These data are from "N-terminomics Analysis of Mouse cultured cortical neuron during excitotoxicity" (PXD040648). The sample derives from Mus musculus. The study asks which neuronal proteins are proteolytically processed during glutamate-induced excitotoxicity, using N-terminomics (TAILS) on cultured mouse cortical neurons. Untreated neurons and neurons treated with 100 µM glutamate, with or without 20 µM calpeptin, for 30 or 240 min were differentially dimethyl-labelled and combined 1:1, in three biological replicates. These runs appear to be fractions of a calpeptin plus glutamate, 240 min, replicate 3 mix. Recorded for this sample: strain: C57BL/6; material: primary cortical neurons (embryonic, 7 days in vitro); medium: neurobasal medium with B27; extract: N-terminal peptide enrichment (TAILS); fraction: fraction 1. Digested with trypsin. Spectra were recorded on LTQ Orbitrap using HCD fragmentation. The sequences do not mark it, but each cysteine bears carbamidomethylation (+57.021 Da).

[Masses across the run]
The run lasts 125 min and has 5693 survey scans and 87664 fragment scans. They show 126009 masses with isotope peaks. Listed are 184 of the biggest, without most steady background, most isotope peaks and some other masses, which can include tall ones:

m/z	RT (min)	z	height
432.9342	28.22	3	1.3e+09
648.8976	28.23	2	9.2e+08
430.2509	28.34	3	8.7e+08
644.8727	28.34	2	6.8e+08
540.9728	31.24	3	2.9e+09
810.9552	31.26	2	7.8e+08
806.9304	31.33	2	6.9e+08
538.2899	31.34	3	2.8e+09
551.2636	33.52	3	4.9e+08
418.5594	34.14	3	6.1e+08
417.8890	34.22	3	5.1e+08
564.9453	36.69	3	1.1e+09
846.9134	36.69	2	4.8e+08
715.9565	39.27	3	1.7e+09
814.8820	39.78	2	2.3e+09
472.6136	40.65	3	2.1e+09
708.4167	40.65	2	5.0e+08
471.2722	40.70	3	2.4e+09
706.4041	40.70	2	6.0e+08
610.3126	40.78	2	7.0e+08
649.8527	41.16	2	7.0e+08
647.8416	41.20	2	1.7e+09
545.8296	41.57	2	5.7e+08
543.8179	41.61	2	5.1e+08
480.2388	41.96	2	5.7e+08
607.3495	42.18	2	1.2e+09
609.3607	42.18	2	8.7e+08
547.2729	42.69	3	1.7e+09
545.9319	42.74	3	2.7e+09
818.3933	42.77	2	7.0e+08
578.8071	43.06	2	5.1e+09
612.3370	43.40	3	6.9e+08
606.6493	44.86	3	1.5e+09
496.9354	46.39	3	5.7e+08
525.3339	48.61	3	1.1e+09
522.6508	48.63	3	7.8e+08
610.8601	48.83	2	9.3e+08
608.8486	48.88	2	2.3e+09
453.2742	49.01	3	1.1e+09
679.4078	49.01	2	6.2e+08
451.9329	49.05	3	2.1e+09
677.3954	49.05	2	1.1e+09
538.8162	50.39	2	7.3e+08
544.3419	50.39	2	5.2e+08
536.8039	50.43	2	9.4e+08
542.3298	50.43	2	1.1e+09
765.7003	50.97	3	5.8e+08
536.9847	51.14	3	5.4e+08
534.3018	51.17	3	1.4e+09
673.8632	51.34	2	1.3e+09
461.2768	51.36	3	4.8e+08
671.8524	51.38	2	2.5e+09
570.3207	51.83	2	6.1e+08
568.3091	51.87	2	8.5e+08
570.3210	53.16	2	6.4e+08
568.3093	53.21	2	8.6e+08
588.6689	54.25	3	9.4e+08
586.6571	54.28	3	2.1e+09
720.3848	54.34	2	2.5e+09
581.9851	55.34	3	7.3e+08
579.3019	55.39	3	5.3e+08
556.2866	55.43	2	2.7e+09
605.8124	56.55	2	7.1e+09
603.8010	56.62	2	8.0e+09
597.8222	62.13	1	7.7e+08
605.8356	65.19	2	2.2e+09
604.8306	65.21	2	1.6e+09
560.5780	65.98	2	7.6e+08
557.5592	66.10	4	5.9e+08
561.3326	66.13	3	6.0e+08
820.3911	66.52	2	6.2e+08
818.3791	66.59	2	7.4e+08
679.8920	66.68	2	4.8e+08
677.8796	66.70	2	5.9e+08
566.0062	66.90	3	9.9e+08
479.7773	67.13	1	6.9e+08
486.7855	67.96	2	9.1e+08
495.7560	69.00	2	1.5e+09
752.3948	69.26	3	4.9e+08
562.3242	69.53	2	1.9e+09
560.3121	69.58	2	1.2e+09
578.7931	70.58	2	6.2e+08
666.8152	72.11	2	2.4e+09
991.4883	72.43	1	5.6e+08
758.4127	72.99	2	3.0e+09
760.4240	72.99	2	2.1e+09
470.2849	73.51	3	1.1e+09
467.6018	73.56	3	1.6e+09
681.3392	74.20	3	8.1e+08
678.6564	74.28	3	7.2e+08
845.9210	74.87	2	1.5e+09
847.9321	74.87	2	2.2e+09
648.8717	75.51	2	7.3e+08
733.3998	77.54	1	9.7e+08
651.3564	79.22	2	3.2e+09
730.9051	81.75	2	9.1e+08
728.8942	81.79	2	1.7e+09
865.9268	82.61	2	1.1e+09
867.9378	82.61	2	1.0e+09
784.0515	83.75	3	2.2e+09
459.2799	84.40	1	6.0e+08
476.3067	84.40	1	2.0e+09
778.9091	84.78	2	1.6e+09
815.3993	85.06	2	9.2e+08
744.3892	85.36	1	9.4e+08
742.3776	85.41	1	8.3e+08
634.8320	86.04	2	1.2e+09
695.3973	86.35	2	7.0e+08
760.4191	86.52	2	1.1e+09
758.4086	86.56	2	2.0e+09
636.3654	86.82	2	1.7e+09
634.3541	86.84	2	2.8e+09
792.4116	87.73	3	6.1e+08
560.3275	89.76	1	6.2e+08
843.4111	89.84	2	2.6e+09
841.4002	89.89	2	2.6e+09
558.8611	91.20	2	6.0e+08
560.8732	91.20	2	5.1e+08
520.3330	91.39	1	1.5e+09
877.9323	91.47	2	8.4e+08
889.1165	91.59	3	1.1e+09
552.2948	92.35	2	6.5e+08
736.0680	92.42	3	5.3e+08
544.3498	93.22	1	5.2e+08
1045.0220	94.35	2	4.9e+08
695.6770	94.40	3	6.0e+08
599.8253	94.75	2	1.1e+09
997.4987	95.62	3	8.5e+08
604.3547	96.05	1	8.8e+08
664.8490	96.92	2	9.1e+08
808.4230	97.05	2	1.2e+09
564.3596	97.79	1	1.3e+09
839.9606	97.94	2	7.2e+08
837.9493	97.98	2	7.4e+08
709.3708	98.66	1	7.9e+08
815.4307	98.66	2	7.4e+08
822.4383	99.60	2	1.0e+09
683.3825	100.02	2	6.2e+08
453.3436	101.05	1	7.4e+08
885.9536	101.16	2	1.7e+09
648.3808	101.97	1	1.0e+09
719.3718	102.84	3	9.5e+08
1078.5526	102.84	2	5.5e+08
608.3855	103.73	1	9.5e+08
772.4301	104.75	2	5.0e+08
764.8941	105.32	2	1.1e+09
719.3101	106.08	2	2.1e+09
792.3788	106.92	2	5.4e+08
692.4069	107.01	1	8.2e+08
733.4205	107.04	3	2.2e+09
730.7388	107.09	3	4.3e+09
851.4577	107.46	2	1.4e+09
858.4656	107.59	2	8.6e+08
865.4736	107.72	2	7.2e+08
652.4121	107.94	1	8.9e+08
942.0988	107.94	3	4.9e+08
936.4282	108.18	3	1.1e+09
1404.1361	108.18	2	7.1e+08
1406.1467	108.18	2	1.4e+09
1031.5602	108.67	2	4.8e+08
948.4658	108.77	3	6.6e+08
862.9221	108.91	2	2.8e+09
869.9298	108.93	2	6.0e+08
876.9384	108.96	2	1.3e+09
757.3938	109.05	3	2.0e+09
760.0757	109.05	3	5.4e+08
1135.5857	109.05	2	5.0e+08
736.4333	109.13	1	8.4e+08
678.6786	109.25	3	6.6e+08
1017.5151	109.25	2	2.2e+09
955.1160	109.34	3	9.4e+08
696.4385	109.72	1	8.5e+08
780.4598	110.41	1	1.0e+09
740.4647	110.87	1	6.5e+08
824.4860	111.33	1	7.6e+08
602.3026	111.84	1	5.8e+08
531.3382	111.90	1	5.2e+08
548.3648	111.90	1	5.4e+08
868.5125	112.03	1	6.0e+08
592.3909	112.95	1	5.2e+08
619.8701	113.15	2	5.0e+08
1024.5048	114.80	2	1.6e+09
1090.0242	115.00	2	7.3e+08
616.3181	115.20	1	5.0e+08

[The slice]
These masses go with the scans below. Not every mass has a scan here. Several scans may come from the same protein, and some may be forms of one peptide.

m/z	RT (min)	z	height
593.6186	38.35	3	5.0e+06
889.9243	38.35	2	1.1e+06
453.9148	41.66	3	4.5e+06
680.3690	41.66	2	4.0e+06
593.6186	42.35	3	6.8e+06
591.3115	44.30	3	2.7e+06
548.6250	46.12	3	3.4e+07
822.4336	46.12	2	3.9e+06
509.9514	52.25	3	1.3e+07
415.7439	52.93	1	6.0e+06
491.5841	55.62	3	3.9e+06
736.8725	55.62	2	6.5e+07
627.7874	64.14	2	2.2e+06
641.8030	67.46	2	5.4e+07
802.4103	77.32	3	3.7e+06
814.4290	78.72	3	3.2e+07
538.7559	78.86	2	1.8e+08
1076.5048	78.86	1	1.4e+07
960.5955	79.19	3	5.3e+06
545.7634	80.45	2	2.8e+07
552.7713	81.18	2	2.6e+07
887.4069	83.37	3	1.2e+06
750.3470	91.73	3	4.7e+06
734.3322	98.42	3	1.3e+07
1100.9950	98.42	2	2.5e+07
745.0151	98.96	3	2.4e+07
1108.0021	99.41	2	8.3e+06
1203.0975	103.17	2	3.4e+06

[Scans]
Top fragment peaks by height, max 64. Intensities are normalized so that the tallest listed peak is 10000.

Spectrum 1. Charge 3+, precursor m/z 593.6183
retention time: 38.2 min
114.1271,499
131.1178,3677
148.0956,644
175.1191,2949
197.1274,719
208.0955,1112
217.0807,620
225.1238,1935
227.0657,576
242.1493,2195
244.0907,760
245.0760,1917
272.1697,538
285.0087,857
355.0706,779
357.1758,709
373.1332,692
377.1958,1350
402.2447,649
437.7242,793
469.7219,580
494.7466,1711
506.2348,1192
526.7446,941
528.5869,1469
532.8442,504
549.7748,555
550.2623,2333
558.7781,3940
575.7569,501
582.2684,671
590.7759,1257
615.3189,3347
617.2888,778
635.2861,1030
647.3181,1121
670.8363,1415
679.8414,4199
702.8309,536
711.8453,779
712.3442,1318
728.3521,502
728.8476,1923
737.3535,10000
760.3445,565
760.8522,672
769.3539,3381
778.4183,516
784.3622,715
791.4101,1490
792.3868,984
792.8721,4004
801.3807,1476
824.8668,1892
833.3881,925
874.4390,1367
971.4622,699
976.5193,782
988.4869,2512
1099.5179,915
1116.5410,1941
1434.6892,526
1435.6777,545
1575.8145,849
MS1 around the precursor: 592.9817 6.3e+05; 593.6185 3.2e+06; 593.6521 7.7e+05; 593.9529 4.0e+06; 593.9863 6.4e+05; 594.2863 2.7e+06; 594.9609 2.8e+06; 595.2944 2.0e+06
Best hit: LQDEIQNM(ox)K(me2)EEMAR
Probability: 0.90
Source protein: Vimentin (Vim, P20152)
Labelled peaks:
* 175.12 = y1
* 377.20 = y3
* 506.23 = y4
* 635.29 = y5
* 791.41 = y6
* 469.72 = y7^2
* 526.74 = y8^2
* 590.78 = y9^2
* 647.32 = y10^2
* 711.85 = y11^2
* 769.35 = y12^2
* 833.39 = y13^2
* 242.15 = b2
* 357.18 = b3
* 874.44 = y7-CH4SO
* 437.72 = y7-CH4SO^2
* 988.49 = y8-CH4SO
* 494.75 = y8-CH4SO^2
* 1116.54 = y9-CH4SO
* 558.78 = y9-CH4SO^2
* 615.32 = y10-CH4SO^2
* 679.84 = y11-CH4SO^2
* 702.83 = y11-H2O^2
* 737.35 = y12-CH4SO^2
* 760.34 = y12-H2O^2
* 760.85 = y12-NH3^2
* 801.38 = y13-CH4SO^2
* 824.87 = y13-NH3^2
* 225.12 = b2-NH3
* 582.27 = b5-NH3
* 373.13 = internal-QDE
* 712.34 = y11^2+i

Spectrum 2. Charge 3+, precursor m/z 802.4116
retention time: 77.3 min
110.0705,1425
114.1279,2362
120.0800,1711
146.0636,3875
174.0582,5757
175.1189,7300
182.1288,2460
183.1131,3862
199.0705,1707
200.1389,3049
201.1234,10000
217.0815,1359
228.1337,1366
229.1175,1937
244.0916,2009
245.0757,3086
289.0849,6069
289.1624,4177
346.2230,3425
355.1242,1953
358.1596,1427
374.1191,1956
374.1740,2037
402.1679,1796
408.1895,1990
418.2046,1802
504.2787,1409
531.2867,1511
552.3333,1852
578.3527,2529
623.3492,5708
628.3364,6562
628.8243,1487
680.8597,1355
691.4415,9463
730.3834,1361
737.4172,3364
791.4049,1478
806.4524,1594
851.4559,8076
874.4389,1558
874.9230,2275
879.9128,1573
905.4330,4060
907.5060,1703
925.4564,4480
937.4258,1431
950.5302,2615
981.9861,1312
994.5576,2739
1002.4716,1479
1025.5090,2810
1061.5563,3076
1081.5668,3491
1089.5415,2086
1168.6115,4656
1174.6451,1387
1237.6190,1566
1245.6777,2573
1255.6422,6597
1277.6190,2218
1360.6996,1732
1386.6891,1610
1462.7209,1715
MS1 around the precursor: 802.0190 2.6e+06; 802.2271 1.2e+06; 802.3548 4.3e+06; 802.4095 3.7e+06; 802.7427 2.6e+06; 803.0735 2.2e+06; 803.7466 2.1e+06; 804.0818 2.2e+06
Best hit: QVQSLTCEVDALK(me2)GTNESLER
Probability: 0.90
Source protein: Vimentin (Vim, P20152)
Labelled peaks:
* 175.12 = y1
* 504.28 = y4
* 905.43 = y8
* 1061.56 = y9
* 531.29 = y9^2
* 1174.65 = y10
* 1245.68 = y11
* 623.35 = y11^2
* 1360.70 = y12
* 680.86 = y12^2
* 730.38 = y13^2
* 874.92 = y15^2
* 925.46 = y16^2
* 981.99 = y17^2
* 1025.51 = y18^2
* 1089.54 = y19^2
* 228.13 = b2
* 200.14 = a2

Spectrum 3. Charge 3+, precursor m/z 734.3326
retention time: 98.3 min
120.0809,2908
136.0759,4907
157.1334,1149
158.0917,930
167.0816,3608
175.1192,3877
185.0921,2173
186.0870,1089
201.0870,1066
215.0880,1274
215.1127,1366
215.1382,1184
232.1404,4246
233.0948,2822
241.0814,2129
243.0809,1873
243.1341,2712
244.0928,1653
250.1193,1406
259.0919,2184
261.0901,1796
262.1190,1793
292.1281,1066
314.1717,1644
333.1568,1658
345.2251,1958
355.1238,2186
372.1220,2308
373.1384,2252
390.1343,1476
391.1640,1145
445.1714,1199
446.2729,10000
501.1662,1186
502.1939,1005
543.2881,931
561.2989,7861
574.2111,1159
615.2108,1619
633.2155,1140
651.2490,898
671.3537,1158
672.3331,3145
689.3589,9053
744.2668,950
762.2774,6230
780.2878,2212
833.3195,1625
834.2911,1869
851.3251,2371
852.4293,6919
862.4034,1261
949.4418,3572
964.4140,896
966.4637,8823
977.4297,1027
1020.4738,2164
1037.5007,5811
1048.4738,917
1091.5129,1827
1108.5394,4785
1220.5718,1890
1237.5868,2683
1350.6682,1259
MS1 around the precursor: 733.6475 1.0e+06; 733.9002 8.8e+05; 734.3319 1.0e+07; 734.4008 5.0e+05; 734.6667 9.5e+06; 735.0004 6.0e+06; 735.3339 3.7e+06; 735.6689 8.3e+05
Best hit: EMEENFALEAANYQDTIGR
Probability: 0.99
Source protein: Vimentin (Vim, P20152)
Labelled peaks:
* 175.12 = y1
* 232.14 = y2
* 345.23 = y3
* 446.27 = y4
* 561.30 = y5
* 689.36 = y6
* 852.43 = y7
* 966.46 = y8
* 1037.50 = y9
* 1108.54 = y10
* 1237.59 = y11
* 1350.67 = y12
* 261.09 = b2
* 390.13 = b3
* 633.22 = b5
* 780.29 = b6
* 851.33 = b7
* 964.41 = b8
* 158.09 = y1-NH3
* 215.11 = y2-NH3
* 543.29 = y5-H2O
* 671.35 = y6-H2O
* 672.33 = y6-NH3
* 949.44 = y8-NH3
* 1020.47 = y9-NH3
* 1091.51 = y10-NH3
* 243.08 = b2-H2O
* 372.12 = b3-H2O
* 501.17 = b4-H2O
* 615.21 = b5-H2O
* 762.28 = b6-H2O
* 833.32 = b7-H2O
* 834.29 = b7-NH3
* 233.09 = a2
* 186.09 = internal-AN
* 201.09 = internal-EA
* 215.14 = internal-TI
* 241.08 = internal-EE-H2O
* 243.13 = internal-LE
* 244.09 = internal-EN
* 259.09 = internal-EE
* 262.12 = internal-NF
* 292.13 = internal-YQ
* 314.17 = internal-ALE
* 333.16 = internal-NFA
* 355.12 = internal-EEN-H2O
* 373.14 = internal-EEN
* 391.16 = internal-ENF
* 120.08 = immonium F
* 136.08 = immonium Y

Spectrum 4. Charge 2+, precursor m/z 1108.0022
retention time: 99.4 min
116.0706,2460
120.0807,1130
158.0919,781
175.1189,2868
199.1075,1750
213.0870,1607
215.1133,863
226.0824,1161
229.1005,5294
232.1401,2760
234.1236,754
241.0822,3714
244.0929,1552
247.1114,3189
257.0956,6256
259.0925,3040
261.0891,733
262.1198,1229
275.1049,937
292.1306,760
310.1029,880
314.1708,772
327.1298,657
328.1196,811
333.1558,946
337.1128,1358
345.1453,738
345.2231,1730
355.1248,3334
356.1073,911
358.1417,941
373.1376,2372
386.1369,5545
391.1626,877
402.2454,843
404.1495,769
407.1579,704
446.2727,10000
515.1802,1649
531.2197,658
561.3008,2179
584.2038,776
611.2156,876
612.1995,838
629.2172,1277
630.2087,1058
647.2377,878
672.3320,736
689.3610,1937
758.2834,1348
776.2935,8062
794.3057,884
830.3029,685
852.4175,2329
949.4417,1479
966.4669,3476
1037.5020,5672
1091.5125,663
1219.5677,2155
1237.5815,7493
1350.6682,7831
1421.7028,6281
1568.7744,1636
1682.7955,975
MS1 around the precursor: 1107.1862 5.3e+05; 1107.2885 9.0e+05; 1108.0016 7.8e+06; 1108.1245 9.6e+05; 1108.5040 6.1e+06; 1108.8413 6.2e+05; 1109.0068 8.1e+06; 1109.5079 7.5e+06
Against scan 3, the neutral mass is about 14.01 Da heavier. The peaks in common include scan 3's y4, y5, y6, y7, y8, y9, y11 and y12. Moved by the same mass: that scan's b2 to 275.10, b3 to 404.15, b5 to 647.24, b6 to 794.31.
Best hit: E(me)MEENFALEAANYQDTIGR
Probability: 0.80
Source protein: Vimentin (Vim, P20152), if the peptide is right
Labelled peaks:
* 175.12 = y1
* 232.14 = y2
* 345.22 = y3
* 446.27 = y4
* 561.30 = y5
* 689.36 = y6
* 852.42 = y7
* 966.47 = y8
* 1037.50 = y9
* 1237.58 = y11
* 1350.67 = y12
* 1421.70 = y13
* 1568.77 = y14
* 1682.80 = y15
* 275.10 = b2
* 404.15 = b3
* 647.24 = b5
* 794.31 = b6
* 158.09 = y1-NH3
* 215.11 = y2-NH3
* 672.33 = y6-NH3
* 949.44 = y8-NH3
* 1091.51 = y10-NH3
* 1219.57 = y11-H2O
* 257.10 = b2-H2O
* 386.14 = b3-H2O
* 515.18 = b4-H2O
* 629.22 = b5-H2O
* 630.21 = b5-NH3
* 776.29 = b6-H2O
* 116.07 = a1
* 247.11 = a2
* 226.08 = internal-EN-H2O
* 234.12 = internal-NF-CO
* 241.08 = internal-EE-H2O
* 244.09 = internal-EN
* 259.09 = internal-EE
* 261.09 = internal-ME
* 262.12 = internal-NF
* 292.13 = internal-YQ
* 314.17 = internal-ALE
* 333.16 = internal-NFA
* 355.12 = internal-EEN-H2O
* 373.14 = internal-EEN
* 391.16 = internal-ENF
* 407.16 = internal-YQD
* 120.08 = immonium F

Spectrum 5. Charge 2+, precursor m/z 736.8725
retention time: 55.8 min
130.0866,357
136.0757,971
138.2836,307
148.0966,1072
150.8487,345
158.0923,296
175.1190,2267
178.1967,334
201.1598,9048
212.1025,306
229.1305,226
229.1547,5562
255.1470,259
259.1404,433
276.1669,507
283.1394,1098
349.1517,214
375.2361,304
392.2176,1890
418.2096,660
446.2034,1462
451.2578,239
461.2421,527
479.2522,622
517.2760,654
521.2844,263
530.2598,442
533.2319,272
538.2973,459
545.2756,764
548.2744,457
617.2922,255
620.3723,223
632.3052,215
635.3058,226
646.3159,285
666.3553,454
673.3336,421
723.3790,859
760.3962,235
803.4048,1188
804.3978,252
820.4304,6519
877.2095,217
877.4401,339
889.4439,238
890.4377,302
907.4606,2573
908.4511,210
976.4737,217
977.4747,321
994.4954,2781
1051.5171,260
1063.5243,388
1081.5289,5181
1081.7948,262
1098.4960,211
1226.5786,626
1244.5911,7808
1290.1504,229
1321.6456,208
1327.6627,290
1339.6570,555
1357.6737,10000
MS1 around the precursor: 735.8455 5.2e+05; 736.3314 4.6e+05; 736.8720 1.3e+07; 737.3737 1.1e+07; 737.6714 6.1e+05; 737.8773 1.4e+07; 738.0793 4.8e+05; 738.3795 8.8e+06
Best hit: (me2)-SLYSSSPGGAYVTR
Probability: 0.90
Source protein: Vimentin (Vim, P20152)
Labelled peaks:
* 175.12 = y1
* 276.17 = y2
* 375.24 = y3
* 538.30 = y4
* 666.36 = y6
* 723.38 = y7
* 820.43 = y8
* 907.46 = y9
* 994.50 = y10
* 1081.53 = y11
* 1244.59 = y12
* 1357.67 = y13
* 229.15 = b2
* 392.22 = b3
* 479.25 = b4
* 158.09 = y1-NH3
* 259.14 = y2-NH3
* 803.40 = y8-NH3
* 890.44 = y9-NH3
* 977.47 = y10-NH3
* 1063.52 = y11-H2O
* 1226.58 = y12-H2O
* 1339.66 = y13-H2O
* 461.24 = b4-H2O
* 548.27 = b5-H2O
* 635.31 = b6-H2O
* 201.16 = a2
* 451.26 = a4
* 212.10 = internal-PGG
* 283.14 = internal-PGGA
* 349.15 = internal-GGAY
* 446.20 = internal-PGGAY
* 545.28 = internal-PGGAYV
* 136.08 = immonium Y

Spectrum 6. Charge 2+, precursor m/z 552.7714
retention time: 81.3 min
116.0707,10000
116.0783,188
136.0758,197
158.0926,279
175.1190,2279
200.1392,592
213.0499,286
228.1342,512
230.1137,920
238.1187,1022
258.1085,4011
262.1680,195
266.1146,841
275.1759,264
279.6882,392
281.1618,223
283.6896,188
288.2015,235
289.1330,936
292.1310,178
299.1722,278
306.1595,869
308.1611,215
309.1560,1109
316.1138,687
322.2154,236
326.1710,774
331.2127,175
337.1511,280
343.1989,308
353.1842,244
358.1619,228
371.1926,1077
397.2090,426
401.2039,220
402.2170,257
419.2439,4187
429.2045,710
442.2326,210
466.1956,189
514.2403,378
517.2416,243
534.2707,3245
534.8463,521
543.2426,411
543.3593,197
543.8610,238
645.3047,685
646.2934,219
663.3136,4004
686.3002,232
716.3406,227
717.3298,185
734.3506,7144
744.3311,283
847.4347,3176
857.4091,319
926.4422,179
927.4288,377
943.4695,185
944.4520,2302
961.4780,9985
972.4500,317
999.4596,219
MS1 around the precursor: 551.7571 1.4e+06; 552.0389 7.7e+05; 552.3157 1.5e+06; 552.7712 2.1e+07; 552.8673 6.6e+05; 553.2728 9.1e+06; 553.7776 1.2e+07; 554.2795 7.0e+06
Best hit: (me2)-DNLAEDIMR
Probability: 0.90
Source protein: Vimentin (Vim, P20152)
Labelled peaks:
* 175.12 = y1
* 306.16 = y2
* 419.24 = y3
* 534.27 = y4
* 663.31 = y5
* 734.35 = y6
* 847.43 = y7
* 961.48 = y8
* 258.11 = b2
* 371.19 = b3
* 442.23 = b4
* 686.30 = b6
* 158.09 = y1-NH3
* 289.13 = y2-NH3
* 402.22 = y3-NH3
* 517.24 = y4-NH3
* 645.30 = y5-H2O
* 646.29 = y5-NH3
* 716.34 = y6-H2O
* 717.33 = y6-NH3
* 943.47 = y8-H2O
* 944.45 = y8-NH3
* 353.18 = b3-H2O
* 116.07 = a1
* 230.11 = a2
* 343.20 = a3
* 200.14 = internal-NL-CO
* 228.13 = internal-NL
* 299.17 = internal-NLA
* 316.11 = internal-AED
* 358.16 = internal-EDI

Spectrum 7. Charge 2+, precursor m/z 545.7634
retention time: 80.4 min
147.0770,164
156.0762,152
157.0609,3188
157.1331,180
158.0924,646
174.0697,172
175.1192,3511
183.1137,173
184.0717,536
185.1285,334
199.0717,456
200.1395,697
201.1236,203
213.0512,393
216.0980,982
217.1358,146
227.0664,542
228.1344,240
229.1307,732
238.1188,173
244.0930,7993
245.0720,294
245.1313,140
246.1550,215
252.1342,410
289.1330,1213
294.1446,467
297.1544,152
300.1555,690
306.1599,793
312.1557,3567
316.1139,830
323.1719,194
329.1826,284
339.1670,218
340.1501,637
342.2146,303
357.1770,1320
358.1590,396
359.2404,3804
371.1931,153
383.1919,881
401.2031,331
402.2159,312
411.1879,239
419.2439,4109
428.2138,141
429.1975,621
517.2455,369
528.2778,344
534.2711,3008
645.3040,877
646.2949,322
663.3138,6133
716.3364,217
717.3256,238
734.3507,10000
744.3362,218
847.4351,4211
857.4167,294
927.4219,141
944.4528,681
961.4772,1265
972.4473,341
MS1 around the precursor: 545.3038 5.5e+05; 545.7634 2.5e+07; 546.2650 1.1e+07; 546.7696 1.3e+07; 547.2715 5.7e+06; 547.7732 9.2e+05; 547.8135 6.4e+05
Best hit: unknown

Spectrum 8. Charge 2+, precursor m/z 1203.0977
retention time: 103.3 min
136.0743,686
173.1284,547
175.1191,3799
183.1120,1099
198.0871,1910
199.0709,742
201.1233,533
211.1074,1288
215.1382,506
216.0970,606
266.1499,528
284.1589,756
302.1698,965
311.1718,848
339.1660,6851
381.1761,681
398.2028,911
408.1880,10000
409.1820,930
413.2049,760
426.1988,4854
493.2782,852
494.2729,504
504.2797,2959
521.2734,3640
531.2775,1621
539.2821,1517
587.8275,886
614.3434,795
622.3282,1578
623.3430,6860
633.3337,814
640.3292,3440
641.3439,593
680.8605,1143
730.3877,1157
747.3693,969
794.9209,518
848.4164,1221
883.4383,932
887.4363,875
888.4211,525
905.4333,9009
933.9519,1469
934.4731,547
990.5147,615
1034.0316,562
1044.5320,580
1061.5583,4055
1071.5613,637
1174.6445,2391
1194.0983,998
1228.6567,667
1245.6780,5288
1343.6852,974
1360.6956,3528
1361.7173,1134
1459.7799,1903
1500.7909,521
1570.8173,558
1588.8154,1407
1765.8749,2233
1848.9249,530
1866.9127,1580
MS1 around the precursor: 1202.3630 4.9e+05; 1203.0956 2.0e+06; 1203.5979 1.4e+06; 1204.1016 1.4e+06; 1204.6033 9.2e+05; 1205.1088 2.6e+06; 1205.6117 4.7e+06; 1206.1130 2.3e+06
Same neutral mass as scan 2, at another charge, but 26 min later. Shared peaks include scan 2's y8, y9, y10, y11, y11^2, y12, y12^2 and y13^2.
Best hit: QVQSLTCEVDALK(me2)GTNESLER
Probability: 0.90
Source protein: Vimentin (Vim, P20152)
Labelled peaks:
* 175.12 = y1
* 504.28 = y4
* 747.37 = y6
* 848.42 = y7
* 905.43 = y8
* 1061.56 = y9
* 1174.64 = y10
* 587.83 = y10^2
* 1245.68 = y11
* 623.34 = y11^2
* 1360.70 = y12
* 680.86 = y12^2
* 1459.78 = y13
* 730.39 = y13^2
* 1588.82 = y14
* 794.92 = y14^2
* 1500.79 = b13
* 887.44 = y8-H2O
* 888.42 = y8-NH3
* 1044.53 = y9-NH3
* 1228.66 = y11-NH3
* 614.34 = y11-H2O^2
* 1343.69 = y12-NH3
* 1570.82 = y14-H2O
* 211.11 = b2-NH3
* 339.17 = b3-NH3
* 426.20 = b4-NH3
* 539.28 = b5-NH3
* 640.33 = b6-NH3
* 1194.10 = precursor-H2O^2
* 173.13 = internal-SL-CO
* 183.11 = internal-SL-H2O
* 198.09 = internal-QS-H2O
* 201.12 = internal-SL
* 215.14 = internal-LT
* 216.10 = internal-QS
* 284.16 = internal-SLT-H2O
* 302.17 = internal-SLT

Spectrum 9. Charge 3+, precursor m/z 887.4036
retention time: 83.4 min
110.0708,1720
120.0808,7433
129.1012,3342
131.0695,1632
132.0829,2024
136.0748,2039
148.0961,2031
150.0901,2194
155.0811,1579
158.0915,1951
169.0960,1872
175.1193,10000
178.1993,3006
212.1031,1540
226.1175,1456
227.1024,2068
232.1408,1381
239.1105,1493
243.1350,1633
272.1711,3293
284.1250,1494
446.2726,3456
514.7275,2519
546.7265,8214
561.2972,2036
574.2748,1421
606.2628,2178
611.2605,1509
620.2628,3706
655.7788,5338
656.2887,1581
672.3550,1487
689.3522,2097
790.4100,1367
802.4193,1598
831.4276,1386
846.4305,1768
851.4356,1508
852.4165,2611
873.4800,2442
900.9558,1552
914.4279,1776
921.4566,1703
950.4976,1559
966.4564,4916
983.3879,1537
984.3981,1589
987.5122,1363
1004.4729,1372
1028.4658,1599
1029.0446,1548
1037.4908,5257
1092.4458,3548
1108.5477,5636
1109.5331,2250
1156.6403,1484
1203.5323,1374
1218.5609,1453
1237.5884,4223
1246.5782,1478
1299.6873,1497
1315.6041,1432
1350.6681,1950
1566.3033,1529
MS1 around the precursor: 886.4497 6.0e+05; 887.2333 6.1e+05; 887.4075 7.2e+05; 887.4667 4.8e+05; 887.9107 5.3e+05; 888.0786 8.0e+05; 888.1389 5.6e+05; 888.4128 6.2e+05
Best hit: QM(ox)RE(me)MEE(me)NFALEAANYQDTIGR
Probability: 0.20
Lower-ranked matches: QM(ox)REME(me)E(me)NFALEAANYQDTIGR, 0.20; QM(ox)RE(me)ME(me)ENFALEAANYQDTIGR, 0.20; QMR(me)E(me)M(ox)EENFALEAANYQDTIGR, 0.10
The site of the modification is ambiguous.
Source protein: Vimentin (Vim, P20152), if the peptide is right
Labelled peaks for the first candidate:
* 175.12 = y1
* 232.14 = y2
* 446.27 = y4
* 561.30 = y5
* 689.35 = y6
* 852.42 = y7
* 966.46 = y8
* 1037.49 = y9
* 1108.55 = y10
* 1237.59 = y11
* 1350.67 = y12
* 1092.45 = b8
* 546.73 = b8^2
* 620.26 = b9^2
* 655.78 = b10^2
* 158.09 = y1-NH3
* 212.10 = b2-CH4SO
* 611.26 = b9-H2O^2
* 243.14 = internal-LE
* 120.08 = immonium F
* 136.07 = immonium Y

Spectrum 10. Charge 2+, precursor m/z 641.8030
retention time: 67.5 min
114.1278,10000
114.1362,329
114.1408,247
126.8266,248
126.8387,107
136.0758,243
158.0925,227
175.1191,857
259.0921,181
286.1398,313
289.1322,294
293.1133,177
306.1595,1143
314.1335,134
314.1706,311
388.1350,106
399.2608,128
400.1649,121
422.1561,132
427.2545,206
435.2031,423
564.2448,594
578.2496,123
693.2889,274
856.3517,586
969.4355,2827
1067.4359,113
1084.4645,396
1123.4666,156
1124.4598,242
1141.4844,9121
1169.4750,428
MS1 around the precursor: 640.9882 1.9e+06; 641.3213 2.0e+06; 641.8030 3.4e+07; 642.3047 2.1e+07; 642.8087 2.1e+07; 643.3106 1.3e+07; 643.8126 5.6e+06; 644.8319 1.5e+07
Best hit: (me2)-LGDLYEEEMR
Probability: 0.90
Source protein: Vimentin (Vim, P20152)
Labelled peaks:
* 175.12 = y1
* 306.16 = y2
* 435.20 = y3
* 564.24 = y4
* 693.29 = y5
* 856.35 = y6
* 969.44 = y7
* 1084.46 = y8
* 1141.48 = y9
* 314.17 = b3
* 427.25 = b4
* 158.09 = y1-NH3
* 289.13 = y2-NH3
* 1067.44 = y8-NH3
* 1123.47 = y9-H2O
* 1124.46 = y9-NH3
* 114.13 = a1
* 399.26 = a4
* 259.09 = internal-EE
* 286.14 = internal-GDL
* 293.11 = internal-YE
* 388.14 = internal-EEE
* 422.16 = internal-YEE
* 136.08 = immonium Y

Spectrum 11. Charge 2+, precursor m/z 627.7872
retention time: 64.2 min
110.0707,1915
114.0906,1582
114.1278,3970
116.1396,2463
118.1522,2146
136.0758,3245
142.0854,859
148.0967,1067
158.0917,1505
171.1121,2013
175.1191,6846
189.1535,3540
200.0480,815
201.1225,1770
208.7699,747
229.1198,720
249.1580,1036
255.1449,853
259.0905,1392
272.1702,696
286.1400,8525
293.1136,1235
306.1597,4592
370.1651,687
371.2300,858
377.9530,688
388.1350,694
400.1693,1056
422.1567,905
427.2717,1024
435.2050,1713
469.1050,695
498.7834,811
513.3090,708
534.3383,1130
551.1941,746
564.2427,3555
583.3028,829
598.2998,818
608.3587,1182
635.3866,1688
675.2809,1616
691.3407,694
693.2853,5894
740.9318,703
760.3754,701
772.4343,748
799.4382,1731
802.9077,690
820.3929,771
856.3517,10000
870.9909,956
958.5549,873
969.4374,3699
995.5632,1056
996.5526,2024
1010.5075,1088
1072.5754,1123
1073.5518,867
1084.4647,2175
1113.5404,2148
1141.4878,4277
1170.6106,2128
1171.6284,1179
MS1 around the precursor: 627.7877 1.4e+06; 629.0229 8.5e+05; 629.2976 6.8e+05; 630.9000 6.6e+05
Against scan 10, the neutral mass is about 28.03 Da lighter. The peaks in common include scan 10's y2, y3, y4, y5, y6, y7, y8 and y9. Shifted by that mass: that scan's b3 to 286.14.
Best hit: LGDLYEEEMR
Probability: 0.99
Source protein: Vimentin (Vim, P20152)
Labelled peaks:
* 175.12 = y1
* 306.16 = y2
* 435.21 = y3
* 564.24 = y4
* 693.29 = y5
* 856.35 = y6
* 969.44 = y7
* 1084.46 = y8
* 1141.49 = y9
* 171.11 = b2
* 286.14 = b3
* 691.34 = b6
* 158.09 = y1-NH3
* 675.28 = y5-H2O
* 201.12 = internal-DL-CO
* 229.12 = internal-DL
* 259.09 = internal-EE
* 293.11 = internal-YE
* 388.14 = internal-EEE
* 422.16 = internal-YEE
* 136.08 = immonium Y

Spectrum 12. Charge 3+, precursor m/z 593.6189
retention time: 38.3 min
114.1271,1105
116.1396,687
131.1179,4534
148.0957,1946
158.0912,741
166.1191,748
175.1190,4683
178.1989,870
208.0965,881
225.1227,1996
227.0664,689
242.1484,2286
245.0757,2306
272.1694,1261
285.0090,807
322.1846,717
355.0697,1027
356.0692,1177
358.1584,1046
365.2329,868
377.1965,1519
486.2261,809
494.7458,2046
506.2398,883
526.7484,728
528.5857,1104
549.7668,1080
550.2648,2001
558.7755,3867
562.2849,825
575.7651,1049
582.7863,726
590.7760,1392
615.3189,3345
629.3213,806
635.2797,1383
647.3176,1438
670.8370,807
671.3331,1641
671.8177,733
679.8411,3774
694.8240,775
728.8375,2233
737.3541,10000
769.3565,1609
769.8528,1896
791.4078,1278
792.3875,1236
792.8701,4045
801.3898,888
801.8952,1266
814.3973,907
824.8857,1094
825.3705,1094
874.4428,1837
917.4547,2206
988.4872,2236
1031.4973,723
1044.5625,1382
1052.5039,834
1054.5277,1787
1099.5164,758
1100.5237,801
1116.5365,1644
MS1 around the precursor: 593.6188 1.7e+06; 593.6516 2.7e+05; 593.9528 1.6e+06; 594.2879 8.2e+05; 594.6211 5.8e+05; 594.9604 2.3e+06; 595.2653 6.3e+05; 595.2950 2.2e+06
The same precursor as scan 1 and at about the same time. Recurring here: that scan's y3, y4, y5, y6, y8^2, y9^2, y10^2 and y12^2.
Best hit: LQDEIQNM(ox)K(me2)EEMAR
Probability: 0.90
Source protein: Vimentin (Vim, P20152)
Labelled peaks:
* 175.12 = y1
* 377.20 = y3
* 506.24 = y4
* 635.28 = y5
* 791.41 = y6
* 526.75 = y8^2
* 590.78 = y9^2
* 647.32 = y10^2
* 769.36 = y12^2
* 242.15 = b2
* 486.23 = b4
* 158.09 = y1-NH3
* 874.44 = y7-CH4SO
* 988.49 = y8-CH4SO
* 494.75 = y8-CH4SO^2
* 558.78 = y9-CH4SO^2
* 615.32 = y10-CH4SO^2
* 737.35 = y12-CH4SO^2
* 225.12 = b2-NH3
* 358.16 = internal-DEI
* 769.85 = y12^2+i

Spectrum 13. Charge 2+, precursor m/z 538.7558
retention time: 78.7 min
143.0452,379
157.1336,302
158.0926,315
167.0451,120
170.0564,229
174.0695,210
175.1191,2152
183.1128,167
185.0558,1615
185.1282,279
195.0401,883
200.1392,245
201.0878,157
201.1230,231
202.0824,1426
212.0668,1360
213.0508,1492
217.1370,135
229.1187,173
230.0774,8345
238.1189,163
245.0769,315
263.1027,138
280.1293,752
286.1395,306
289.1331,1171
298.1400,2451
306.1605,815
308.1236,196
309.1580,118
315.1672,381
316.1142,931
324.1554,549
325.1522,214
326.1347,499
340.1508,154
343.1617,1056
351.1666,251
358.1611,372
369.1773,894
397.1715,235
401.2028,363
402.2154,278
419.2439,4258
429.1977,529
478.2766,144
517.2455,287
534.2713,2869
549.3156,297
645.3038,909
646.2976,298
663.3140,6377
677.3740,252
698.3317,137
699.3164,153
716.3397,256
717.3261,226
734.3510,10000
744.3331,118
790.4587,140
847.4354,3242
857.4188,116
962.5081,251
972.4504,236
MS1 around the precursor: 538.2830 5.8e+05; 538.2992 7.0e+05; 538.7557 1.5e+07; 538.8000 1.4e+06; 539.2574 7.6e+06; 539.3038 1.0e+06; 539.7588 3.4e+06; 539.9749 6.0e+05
Against scan 6, the neutral mass is about 28.03 Da lighter. Shared peaks include scan 6's y1, y2, y3, y4, y5, y6 and y7. Moved by the same mass: scan 6's b2 to 230.08, b3 to 343.16.
Best hit: DNLAEDIMR
Probability: 0.99
Source protein: Vimentin (Vim, P20152)
Labelled peaks:
* 175.12 = y1
* 306.16 = y2
* 419.24 = y3
* 534.27 = y4
* 663.31 = y5
* 734.35 = y6
* 847.44 = y7
* 230.08 = b2
* 343.16 = b3
* 158.09 = y1-NH3
* 289.13 = y2-NH3
* 402.22 = y3-NH3
* 517.25 = y4-NH3
* 645.30 = y5-H2O
* 716.34 = y6-H2O
* 717.33 = y6-NH3
* 212.07 = b2-H2O
* 213.05 = b2-NH3
* 325.15 = b3-H2O
* 326.13 = b3-NH3
* 397.17 = b4-NH3
* 202.08 = a2
* 315.17 = a3
* 157.13 = internal-LA-CO
* 185.13 = internal-LA
* 201.09 = internal-AE
* 201.12 = internal-DI-CO
* 229.12 = internal-DI
* 245.08 = internal-ED
* 316.11 = internal-AED
* 340.15 = internal-EDI-H2O
* 358.16 = internal-EDI
* 429.20 = internal-LAED

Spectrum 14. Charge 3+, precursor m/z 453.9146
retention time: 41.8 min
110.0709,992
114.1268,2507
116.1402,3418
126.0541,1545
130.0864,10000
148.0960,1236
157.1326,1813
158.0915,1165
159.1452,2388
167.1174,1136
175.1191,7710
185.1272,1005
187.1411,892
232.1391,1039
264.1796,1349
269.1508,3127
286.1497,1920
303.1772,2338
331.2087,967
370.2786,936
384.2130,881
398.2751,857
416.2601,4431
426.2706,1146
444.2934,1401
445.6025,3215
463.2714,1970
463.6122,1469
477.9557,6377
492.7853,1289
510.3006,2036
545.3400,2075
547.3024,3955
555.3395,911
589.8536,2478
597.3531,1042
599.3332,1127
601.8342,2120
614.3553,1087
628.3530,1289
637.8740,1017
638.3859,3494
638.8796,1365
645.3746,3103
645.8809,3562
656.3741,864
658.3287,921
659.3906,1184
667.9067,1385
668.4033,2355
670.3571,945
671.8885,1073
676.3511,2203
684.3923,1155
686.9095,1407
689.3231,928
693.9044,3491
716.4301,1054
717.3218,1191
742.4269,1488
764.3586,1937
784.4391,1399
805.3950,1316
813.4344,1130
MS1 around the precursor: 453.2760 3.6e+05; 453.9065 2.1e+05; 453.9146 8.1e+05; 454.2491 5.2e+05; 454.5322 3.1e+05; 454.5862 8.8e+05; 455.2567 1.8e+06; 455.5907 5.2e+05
Best hit: (me2)-EK(me2)LQEEMLQR
Probability: 0.90
Source protein: Vimentin (Vim, P20152)
Labelled peaks:
* 175.12 = y1
* 303.18 = y2
* 416.26 = y3
* 547.30 = y4
* 676.35 = y5
* 805.40 = y6
* 601.83 = y9^2
* 684.39 = b5
* 813.43 = b6
* 158.09 = y1-NH3
* 286.15 = y2-NH3
* 658.33 = y5-H2O
* 130.09 = a1
* 398.28 = internal-K(me2)LQ

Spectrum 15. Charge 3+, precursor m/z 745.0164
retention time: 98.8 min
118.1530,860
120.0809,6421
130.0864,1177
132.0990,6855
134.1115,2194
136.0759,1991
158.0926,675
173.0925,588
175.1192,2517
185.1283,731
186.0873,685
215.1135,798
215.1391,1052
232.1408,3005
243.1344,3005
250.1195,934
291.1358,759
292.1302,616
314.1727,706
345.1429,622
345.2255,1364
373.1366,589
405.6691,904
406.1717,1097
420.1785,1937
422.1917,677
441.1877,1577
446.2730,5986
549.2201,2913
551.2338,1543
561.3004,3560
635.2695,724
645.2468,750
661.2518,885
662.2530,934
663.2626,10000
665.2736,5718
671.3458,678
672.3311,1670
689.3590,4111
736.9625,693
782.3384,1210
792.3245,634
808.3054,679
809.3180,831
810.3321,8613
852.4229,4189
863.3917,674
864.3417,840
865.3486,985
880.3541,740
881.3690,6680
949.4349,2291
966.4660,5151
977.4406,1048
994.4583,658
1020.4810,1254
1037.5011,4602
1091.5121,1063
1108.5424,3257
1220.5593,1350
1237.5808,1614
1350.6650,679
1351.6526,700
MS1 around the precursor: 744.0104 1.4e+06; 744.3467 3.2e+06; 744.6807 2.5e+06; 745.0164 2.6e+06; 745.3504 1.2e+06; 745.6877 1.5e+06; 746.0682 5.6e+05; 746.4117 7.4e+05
Compared with scan 3, this peptide measures about 32.05 Da heavier. Recurring here: that scan's y5, y6, y7, y8, y9, y10, y11 and y12. Moved by the same mass: that scan's b3 to 422.19, b5 to 665.27.
Best hit: (me2+4)-EMEENFALEAANYQDTIGR
Probability: 0.90
Source protein: Vimentin (Vim, P20152)
Labelled peaks:
* 175.12 = y1
* 232.14 = y2
* 345.23 = y3
* 446.27 = y4
* 561.30 = y5
* 689.36 = y6
* 852.42 = y7
* 966.47 = y8
* 1037.50 = y9
* 1108.54 = y10
* 1237.58 = y11
* 1350.67 = y12
* 422.19 = b3
* 551.23 = b4
* 665.27 = b5
* 158.09 = y1-NH3
* 215.11 = y2-NH3
* 671.35 = y6-H2O
* 672.33 = y6-NH3
* 949.43 = y8-NH3
* 1020.48 = y9-NH3
* 1091.51 = y10-NH3
* 1220.56 = y11-NH3
* 134.11 = a1
* 185.13 = internal-AL
* 186.09 = internal-AN
* 215.14 = internal-TI
* 243.13 = internal-LE
* 292.13 = internal-YQ
* 314.17 = internal-ALE
* 345.14 = internal-QDT
* 373.14 = internal-EEN
* 406.17 = internal-NYQ
* 120.08 = immonium F
* 136.08 = immonium Y

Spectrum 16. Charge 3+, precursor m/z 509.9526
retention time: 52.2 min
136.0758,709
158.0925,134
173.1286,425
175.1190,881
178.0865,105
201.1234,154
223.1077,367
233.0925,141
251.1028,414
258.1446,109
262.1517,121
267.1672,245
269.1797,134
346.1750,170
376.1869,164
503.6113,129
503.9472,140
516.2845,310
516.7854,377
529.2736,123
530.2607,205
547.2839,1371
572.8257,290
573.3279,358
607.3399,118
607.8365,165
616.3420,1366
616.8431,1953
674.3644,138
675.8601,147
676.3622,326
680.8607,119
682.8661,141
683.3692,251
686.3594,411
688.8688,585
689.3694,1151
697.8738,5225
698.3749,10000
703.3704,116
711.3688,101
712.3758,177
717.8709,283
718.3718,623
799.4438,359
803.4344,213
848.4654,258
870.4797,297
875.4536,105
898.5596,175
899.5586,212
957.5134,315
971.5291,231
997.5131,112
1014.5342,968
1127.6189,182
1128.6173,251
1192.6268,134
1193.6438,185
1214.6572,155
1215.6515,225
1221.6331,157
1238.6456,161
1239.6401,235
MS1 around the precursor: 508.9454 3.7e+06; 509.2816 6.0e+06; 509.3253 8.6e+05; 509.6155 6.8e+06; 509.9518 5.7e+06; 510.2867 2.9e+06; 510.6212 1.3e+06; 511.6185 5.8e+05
Best hit: (me2+4)-TYSLGSALRPSTSR
Probability: 0.90
Source protein: Vimentin (Vim, P20152)
Labelled peaks:
* 175.12 = y1
* 262.15 = y2
* 547.28 = y5
* 516.28 = y10^2
* 572.83 = y11^2
* 616.34 = y12^2
* 697.87 = y13^2
* 712.38 = b7
* 158.09 = y1-NH3
* 346.18 = y3-NH3
* 529.27 = y5-H2O
* 530.26 = y5-NH3
* 686.36 = y6-NH3
* 799.44 = y7-NH3
* 870.48 = y8-NH3
* 957.51 = y9-NH3
* 1014.53 = y10-NH3
* 1127.62 = y11-NH3
* 1214.66 = y12-NH3
* 607.34 = y12-H2O^2
* 688.87 = y13-H2O^2
* 269.18 = a2
* 503.95 = precursor-H2O^3
* 173.13 = internal-SL-CO
* 201.12 = internal-SL
* 223.11 = internal-YS-CO
* 233.09 = internal-YS-H2O
* 251.10 = internal-YS
* 258.14 = internal-SLG
* 136.08 = immonium Y
* 516.79 = y10^2+i
* 573.33 = y11^2+i
* 607.84 = y12-H2O^2+i
* 616.84 = y12^2+i
* 1128.62 = y11-NH3+i
* 1215.65 = y12-NH3+i

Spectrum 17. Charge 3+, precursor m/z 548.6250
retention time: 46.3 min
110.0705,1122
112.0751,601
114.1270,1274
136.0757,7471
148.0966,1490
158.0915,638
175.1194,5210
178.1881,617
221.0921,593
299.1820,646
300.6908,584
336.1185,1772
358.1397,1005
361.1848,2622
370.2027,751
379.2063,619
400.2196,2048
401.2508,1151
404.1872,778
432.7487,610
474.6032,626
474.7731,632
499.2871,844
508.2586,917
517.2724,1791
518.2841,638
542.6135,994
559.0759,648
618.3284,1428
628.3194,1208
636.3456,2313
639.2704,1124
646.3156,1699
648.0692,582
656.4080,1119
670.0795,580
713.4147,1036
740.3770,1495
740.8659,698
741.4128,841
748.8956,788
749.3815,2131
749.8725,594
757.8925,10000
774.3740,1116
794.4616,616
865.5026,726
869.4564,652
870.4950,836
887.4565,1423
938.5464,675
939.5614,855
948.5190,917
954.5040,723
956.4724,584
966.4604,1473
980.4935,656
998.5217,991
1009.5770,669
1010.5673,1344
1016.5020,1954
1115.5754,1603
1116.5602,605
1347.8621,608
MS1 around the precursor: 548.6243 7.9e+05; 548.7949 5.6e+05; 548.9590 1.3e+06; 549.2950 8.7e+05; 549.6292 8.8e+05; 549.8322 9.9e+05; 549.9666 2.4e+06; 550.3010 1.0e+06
Best hit: (me2)-TNEK(me2)VELQELNDR
Probability: 0.90
Source protein: Vimentin (Vim, P20152) (or a close relative)
Labelled peaks:
* 175.12 = y1
* 404.19 = y3
* 517.27 = y4
* 646.32 = y5
* 774.37 = y6
* 887.46 = y7
* 1016.50 = y8
* 1115.58 = y9
* 636.35 = y10^2
* 757.89 = y12^2
* 379.21 = b6^2
* 870.50 = b7
* 158.09 = y1-NH3
* 869.46 = y7-H2O
* 748.90 = y12-H2O^2
* 749.38 = y12-NH3^2
* 740.38 = b6-NH3
* 370.20 = b6-H2O^2
* 542.61 = precursor-H2O^3
* 400.22 = internal-NEK(me2)
* 499.29 = internal-NEK(me2)V

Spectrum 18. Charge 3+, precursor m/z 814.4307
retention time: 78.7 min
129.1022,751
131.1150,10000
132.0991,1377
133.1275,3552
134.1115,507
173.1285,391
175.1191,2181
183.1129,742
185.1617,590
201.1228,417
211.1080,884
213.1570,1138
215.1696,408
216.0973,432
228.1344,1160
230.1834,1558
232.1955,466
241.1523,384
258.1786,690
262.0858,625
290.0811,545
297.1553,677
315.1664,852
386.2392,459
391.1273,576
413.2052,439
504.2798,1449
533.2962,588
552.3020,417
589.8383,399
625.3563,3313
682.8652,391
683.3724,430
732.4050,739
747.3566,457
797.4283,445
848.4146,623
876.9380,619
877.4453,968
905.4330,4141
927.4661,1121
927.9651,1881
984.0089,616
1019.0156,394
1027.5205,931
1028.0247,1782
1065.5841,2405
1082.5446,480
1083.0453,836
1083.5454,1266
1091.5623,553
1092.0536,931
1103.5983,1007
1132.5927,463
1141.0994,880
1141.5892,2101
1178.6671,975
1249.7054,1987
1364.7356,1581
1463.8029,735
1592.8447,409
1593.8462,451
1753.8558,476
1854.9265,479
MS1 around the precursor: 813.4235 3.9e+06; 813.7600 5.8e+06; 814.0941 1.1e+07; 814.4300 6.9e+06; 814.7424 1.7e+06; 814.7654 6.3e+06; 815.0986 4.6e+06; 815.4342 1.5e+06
Relative to scan 2, the neutral mass is about 36.06 Da heavier. Shared peaks include scan 2's y1, y4 and y8.
Best hit: (me2+4)-QVQSLTCEVDALK(me2+4)GTNESLER
Probability: 0.90
Source protein: Vimentin (Vim, P20152)
Labelled peaks:
* 175.12 = y1
* 504.28 = y4
* 747.36 = y6
* 848.41 = y7
* 905.43 = y8
* 1065.58 = y9
* 533.30 = y9^2
* 1178.67 = y10
* 589.84 = y10^2
* 1249.71 = y11
* 625.36 = y11^2
* 1364.74 = y12
* 682.87 = y12^2
* 1463.80 = y13
* 732.41 = y13^2
* 1592.84 = y14
* 876.94 = y15^2
* 927.47 = y16^2
* 984.01 = y17^2
* 1027.52 = y18^2
* 1091.56 = y19^2
* 1019.02 = y18-NH3^2
* 1082.54 = y19-H2O^2
* 1083.05 = y19-NH3^2
* 133.13 = a1
* 232.20 = a2
* 173.13 = internal-SL-CO
* 183.11 = internal-SL-H2O
* 201.12 = internal-SL
* 216.10 = internal-QS
* 228.13 = internal-VQ
* 262.09 = internal-TC
* 290.08 = internal-CE
* 297.16 = internal-VQS-H2O
* 315.17 = internal-VQS
* 391.13 = internal-TCE
* 683.37 = y12^2+i
* 877.45 = y15^2+i
* 927.97 = y16^2+i
* 1028.02 = y18^2+i
* 1083.55 = y19-NH3^2+i
* 1593.85 = y14+i

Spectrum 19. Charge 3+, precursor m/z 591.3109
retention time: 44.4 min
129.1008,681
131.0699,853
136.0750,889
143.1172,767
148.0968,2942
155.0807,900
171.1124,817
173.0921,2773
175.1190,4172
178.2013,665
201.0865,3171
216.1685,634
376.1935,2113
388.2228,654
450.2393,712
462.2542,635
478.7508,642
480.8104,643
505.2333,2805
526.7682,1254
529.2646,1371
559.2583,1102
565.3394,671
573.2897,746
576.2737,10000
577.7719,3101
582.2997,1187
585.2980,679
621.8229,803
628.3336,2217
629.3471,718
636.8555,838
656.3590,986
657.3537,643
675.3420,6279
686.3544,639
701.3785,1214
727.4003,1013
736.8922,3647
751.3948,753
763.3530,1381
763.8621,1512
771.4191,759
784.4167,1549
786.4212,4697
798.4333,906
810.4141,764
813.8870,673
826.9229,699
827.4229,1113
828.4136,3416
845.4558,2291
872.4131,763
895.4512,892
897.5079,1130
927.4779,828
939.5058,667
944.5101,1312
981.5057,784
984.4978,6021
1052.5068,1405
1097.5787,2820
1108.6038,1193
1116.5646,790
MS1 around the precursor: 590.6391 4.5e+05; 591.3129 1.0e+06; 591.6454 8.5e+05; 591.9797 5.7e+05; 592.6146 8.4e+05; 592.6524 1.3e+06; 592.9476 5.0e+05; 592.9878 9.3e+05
Best hit: AEVAEK(me2)GDVGLVAENSR
Probability: 0.90
Source protein: DNA ligase 1 (Lig1, P37913)
Labelled peaks:
* 175.12 = y1
* 376.19 = y3
* 505.23 = y4
* 576.27 = y5
* 675.34 = y6
* 845.46 = y8
* 944.51 = y9
* 1116.56 = y11
* 636.86 = y12^2
* 701.38 = y13^2
* 736.89 = y14^2
* 786.42 = y15^2
* 201.09 = b2
* 656.36 = b6
* 828.41 = b8
* 927.48 = b9
* 984.50 = b10
* 1097.58 = b11
* 827.42 = y8-H2O
* 628.33 = y12-NH3^2
* 810.41 = b8-H2O
* 173.09 = a2
* 585.30 = precursor-H2O^3
* 143.12 = internal-VA-CO
* 171.11 = internal-VA

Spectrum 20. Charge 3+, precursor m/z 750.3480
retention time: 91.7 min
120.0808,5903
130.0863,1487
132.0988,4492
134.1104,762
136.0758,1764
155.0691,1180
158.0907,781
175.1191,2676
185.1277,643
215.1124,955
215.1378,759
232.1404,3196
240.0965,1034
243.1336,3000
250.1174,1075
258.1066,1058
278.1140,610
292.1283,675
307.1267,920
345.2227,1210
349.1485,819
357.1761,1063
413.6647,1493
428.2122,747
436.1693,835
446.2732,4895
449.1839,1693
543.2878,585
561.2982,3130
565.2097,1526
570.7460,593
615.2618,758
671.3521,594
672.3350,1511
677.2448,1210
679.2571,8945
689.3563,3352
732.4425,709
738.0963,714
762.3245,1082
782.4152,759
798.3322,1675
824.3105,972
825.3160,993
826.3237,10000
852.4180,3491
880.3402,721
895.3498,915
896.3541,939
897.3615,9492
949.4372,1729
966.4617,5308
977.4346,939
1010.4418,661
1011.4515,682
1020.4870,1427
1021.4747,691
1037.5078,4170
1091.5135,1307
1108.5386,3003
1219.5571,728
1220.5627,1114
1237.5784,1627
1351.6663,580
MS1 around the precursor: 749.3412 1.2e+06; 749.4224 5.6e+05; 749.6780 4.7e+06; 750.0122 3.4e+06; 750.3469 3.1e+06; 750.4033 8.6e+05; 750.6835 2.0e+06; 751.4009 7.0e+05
Against scan 15, the neutral mass is about 15.99 Da heavier. The peaks in common include scan 15's y4, y5, y6, y7, y8, y9, y10 and y11.
Best hit: (me2+4)-EM(ox)EENFALEAANYQDTIGR
Probability: 0.90
Source protein: Vimentin (Vim, P20152)
Labelled peaks:
* 175.12 = y1
* 232.14 = y2
* 345.22 = y3
* 446.27 = y4
* 561.30 = y5
* 689.36 = y6
* 852.42 = y7
* 966.46 = y8
* 1037.51 = y9
* 1108.54 = y10
* 1237.58 = y11
* 158.09 = y1-NH3
* 215.11 = y2-NH3
* 543.29 = y5-H2O
* 671.35 = y6-H2O
* 672.34 = y6-NH3
* 949.44 = y8-NH3
* 1091.51 = y10-NH3
* 1219.56 = y11-H2O
* 1220.56 = y11-NH3
* 134.11 = a1
* 185.13 = internal-AL
* 215.14 = internal-TI
* 243.13 = internal-LE
* 250.12 = internal-NY-CO
* 278.11 = internal-NY
* 292.13 = internal-YQ
* 349.15 = internal-ANY
* 120.08 = immonium F
* 136.08 = immonium Y

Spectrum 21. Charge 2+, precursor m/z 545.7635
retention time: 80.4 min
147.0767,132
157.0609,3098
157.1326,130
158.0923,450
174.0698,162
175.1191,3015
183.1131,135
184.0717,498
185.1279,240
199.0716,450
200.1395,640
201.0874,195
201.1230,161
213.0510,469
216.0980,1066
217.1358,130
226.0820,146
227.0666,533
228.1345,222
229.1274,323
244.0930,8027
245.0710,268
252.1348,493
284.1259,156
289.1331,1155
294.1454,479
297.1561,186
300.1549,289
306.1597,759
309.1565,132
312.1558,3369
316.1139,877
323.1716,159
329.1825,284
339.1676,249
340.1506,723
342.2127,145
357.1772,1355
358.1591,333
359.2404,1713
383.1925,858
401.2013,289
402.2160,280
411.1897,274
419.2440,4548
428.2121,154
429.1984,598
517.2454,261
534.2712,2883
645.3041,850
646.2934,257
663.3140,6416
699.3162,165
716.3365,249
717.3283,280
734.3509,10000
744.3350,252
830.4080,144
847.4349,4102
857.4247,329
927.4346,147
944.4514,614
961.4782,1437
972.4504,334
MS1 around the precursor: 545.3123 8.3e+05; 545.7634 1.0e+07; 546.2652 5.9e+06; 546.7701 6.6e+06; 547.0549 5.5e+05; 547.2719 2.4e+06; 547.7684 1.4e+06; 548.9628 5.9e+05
Best hit: no confident match

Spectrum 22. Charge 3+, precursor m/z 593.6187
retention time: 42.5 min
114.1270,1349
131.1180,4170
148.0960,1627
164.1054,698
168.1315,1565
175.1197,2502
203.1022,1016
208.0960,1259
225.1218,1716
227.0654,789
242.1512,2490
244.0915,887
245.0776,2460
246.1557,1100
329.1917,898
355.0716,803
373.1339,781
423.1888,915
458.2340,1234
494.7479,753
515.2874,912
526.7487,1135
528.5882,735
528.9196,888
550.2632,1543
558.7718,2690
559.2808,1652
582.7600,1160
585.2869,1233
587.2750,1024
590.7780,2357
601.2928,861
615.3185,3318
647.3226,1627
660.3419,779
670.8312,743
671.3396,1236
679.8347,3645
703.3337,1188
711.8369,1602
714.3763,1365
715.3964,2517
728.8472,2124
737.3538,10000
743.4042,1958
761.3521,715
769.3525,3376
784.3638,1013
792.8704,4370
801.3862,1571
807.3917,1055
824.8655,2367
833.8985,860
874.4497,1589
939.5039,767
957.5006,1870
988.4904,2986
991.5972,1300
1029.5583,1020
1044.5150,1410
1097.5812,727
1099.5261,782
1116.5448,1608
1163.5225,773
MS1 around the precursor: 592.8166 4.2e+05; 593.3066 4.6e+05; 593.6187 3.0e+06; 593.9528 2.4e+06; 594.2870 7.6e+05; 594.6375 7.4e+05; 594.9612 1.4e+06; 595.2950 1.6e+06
Same precursor as scan 12, but 4 min later. A modification may sit on another residue here, which would move the fragments between the two sites. Shared peaks include scan 12's b2, y1, y8^2, y9^2, y10^2 and y12^2.
Best hit: LQDEIQNMK(me2)EEM(ox)AR
Probability: 0.55
Lower-ranked matches: LQDEIQNM(ox)K(me2)EEMAR, 0.15
The site of the modification is ambiguous.
Source protein: Vimentin (Vim, P20152), if the peptide is right
Labelled peaks for the first candidate:
* 175.12 = y1
* 246.16 = y2
* 807.39 = y6
* 526.75 = y8^2
* 590.78 = y9^2
* 647.32 = y10^2
* 711.84 = y11^2
* 769.35 = y12^2
* 242.15 = b2
* 329.19 = y3-CH4SO
* 458.23 = y4-CH4SO
* 743.40 = y6-CH4SO
* 874.45 = y7-CH4SO
* 988.49 = y8-CH4SO
* 494.75 = y8-CH4SO^2
* 1116.54 = y9-CH4SO
* 1163.52 = y9-NH3
* 615.32 = y10-CH4SO^2
* 703.33 = y11-NH3^2
* 737.35 = y12-CH4SO^2
* 824.87 = y13-NH3^2
* 225.12 = b2-NH3
* 373.13 = internal-QDE

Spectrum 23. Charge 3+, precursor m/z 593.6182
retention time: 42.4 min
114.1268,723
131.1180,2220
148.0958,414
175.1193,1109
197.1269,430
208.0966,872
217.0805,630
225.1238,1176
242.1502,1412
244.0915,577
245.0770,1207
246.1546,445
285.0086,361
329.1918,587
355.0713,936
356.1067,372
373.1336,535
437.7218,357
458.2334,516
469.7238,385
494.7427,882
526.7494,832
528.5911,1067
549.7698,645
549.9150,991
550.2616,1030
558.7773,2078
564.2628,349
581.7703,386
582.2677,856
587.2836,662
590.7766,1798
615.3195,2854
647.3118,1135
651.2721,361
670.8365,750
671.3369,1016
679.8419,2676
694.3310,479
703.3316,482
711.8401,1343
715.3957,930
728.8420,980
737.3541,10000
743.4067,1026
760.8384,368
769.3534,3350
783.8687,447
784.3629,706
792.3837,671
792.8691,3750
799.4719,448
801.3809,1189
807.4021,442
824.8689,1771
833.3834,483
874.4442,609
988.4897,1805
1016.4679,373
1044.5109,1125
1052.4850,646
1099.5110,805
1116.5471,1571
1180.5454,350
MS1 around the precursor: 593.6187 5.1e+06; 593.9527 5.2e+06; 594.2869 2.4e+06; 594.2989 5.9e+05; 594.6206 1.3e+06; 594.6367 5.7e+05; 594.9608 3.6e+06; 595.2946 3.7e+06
Best hit: LQDEIQNMK(me)E(me)EM(ox)AR
Probability: 0.35
Lower-ranked matches: LQDEIQNMK(me)EE(me)M(ox)AR, 0.35; LQDEIQNMKE(me)E(me)M(ox)AR, 0.15
The site of the modification is ambiguous.
Source protein: Vimentin (Vim, P20152)
Labelled peaks for the first candidate:
* 175.12 = y1
* 246.15 = y2
* 807.40 = y6
* 469.72 = y7^2
* 1052.49 = y8
* 526.75 = y8^2
* 1180.55 = y9
* 590.78 = y9^2
* 647.31 = y10^2
* 711.84 = y11^2
* 769.35 = y12^2
* 833.38 = y13^2
* 242.15 = b2
* 329.19 = y3-CH4SO
* 458.23 = y4-CH4SO
* 743.41 = y6-CH4SO
* 874.44 = y7-CH4SO
* 988.49 = y8-CH4SO
* 1116.55 = y9-CH4SO
* 558.78 = y9-CH4SO^2
* 581.77 = y9-H2O^2
* 615.32 = y10-CH4SO^2
* 679.84 = y11-CH4SO^2
* 703.33 = y11-NH3^2
* 737.35 = y12-CH4SO^2
* 760.84 = y12-NH3^2
* 801.38 = y13-CH4SO^2
* 824.87 = y13-NH3^2
* 225.12 = b2-NH3
* 373.13 = internal-QDE

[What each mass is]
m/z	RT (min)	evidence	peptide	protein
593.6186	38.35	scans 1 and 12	LQDEIQNM(ox)K(me2)EEMAR	Vim
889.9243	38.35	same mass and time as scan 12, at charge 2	LQDEIQNM(ox)K(me2)EEMAR	Vim
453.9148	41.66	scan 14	(me2)-EK(me2)LQEEMLQR	Vim
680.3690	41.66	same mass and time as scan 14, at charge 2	(me2)-EK(me2)LQEEMLQR	Vim
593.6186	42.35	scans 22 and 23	LQDEIQNMK(me2)EEM(ox)AR (uncertain)	Vim, if the peptide is right
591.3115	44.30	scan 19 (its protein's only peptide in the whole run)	AEVAEK(me2)GDVGLVAENSR	Lig1 (rests on one peptide)
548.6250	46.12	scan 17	(me2)-TNEK(me2)VELQELNDR	Vim (or a close relative)
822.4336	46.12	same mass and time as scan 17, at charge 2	(me2)-TNEK(me2)VELQELNDR	Vim (or a close relative)
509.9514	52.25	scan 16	(me2+4)-TYSLGSALRPSTSR	Vim
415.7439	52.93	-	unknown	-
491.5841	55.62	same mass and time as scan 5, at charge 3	(me2)-SLYSSSPGGAYVTR	Vim
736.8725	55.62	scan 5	(me2)-SLYSSSPGGAYVTR	Vim
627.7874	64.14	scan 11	LGDLYEEEMR	Vim
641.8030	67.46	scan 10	(me2)-LGDLYEEEMR	Vim
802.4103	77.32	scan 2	QVQSLTCEVDALK(me2)GTNESLER	Vim
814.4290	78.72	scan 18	(me2+4)-QVQSLTCEVDALK(me2+4)GTNESLER	Vim
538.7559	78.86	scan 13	DNLAEDIMR	Vim
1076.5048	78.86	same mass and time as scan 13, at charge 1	DNLAEDIMR	Vim
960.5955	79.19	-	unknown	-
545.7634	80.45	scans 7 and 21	unknown	-
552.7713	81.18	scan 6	(me2)-DNLAEDIMR	Vim
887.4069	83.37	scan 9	QM(ox)RE(me)MEE(me)NFALEAANYQDTIGR (only a guess)	Vim, if the peptide is right
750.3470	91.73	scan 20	(me2+4)-EM(ox)EENFALEAANYQDTIGR	Vim
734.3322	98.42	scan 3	EMEENFALEAANYQDTIGR	Vim
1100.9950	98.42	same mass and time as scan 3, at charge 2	EMEENFALEAANYQDTIGR	Vim
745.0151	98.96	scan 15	(me2+4)-EMEENFALEAANYQDTIGR	Vim
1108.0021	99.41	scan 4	E(me)MEENFALEAANYQDTIGR (uncertain)	Vim, if the peptide is right
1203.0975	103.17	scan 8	QVQSLTCEVDALK(me2)GTNESLER	Vim

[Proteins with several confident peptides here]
- Scans 1, 2, 3, 5, 6, 8, 10, 11, 12, 13, 14, 15, 16, 17, 18, 20 and 23: 9 peptides of Vimentin (Vim, P20152). These scans cover residues 37-64, 101-113, 146-155, 176-184, 187-196, 322-342 and 346-378 of its 466 residues. 1 of the peptides could also come from a close relative. Scans 4, 9 and 22 may belong here too.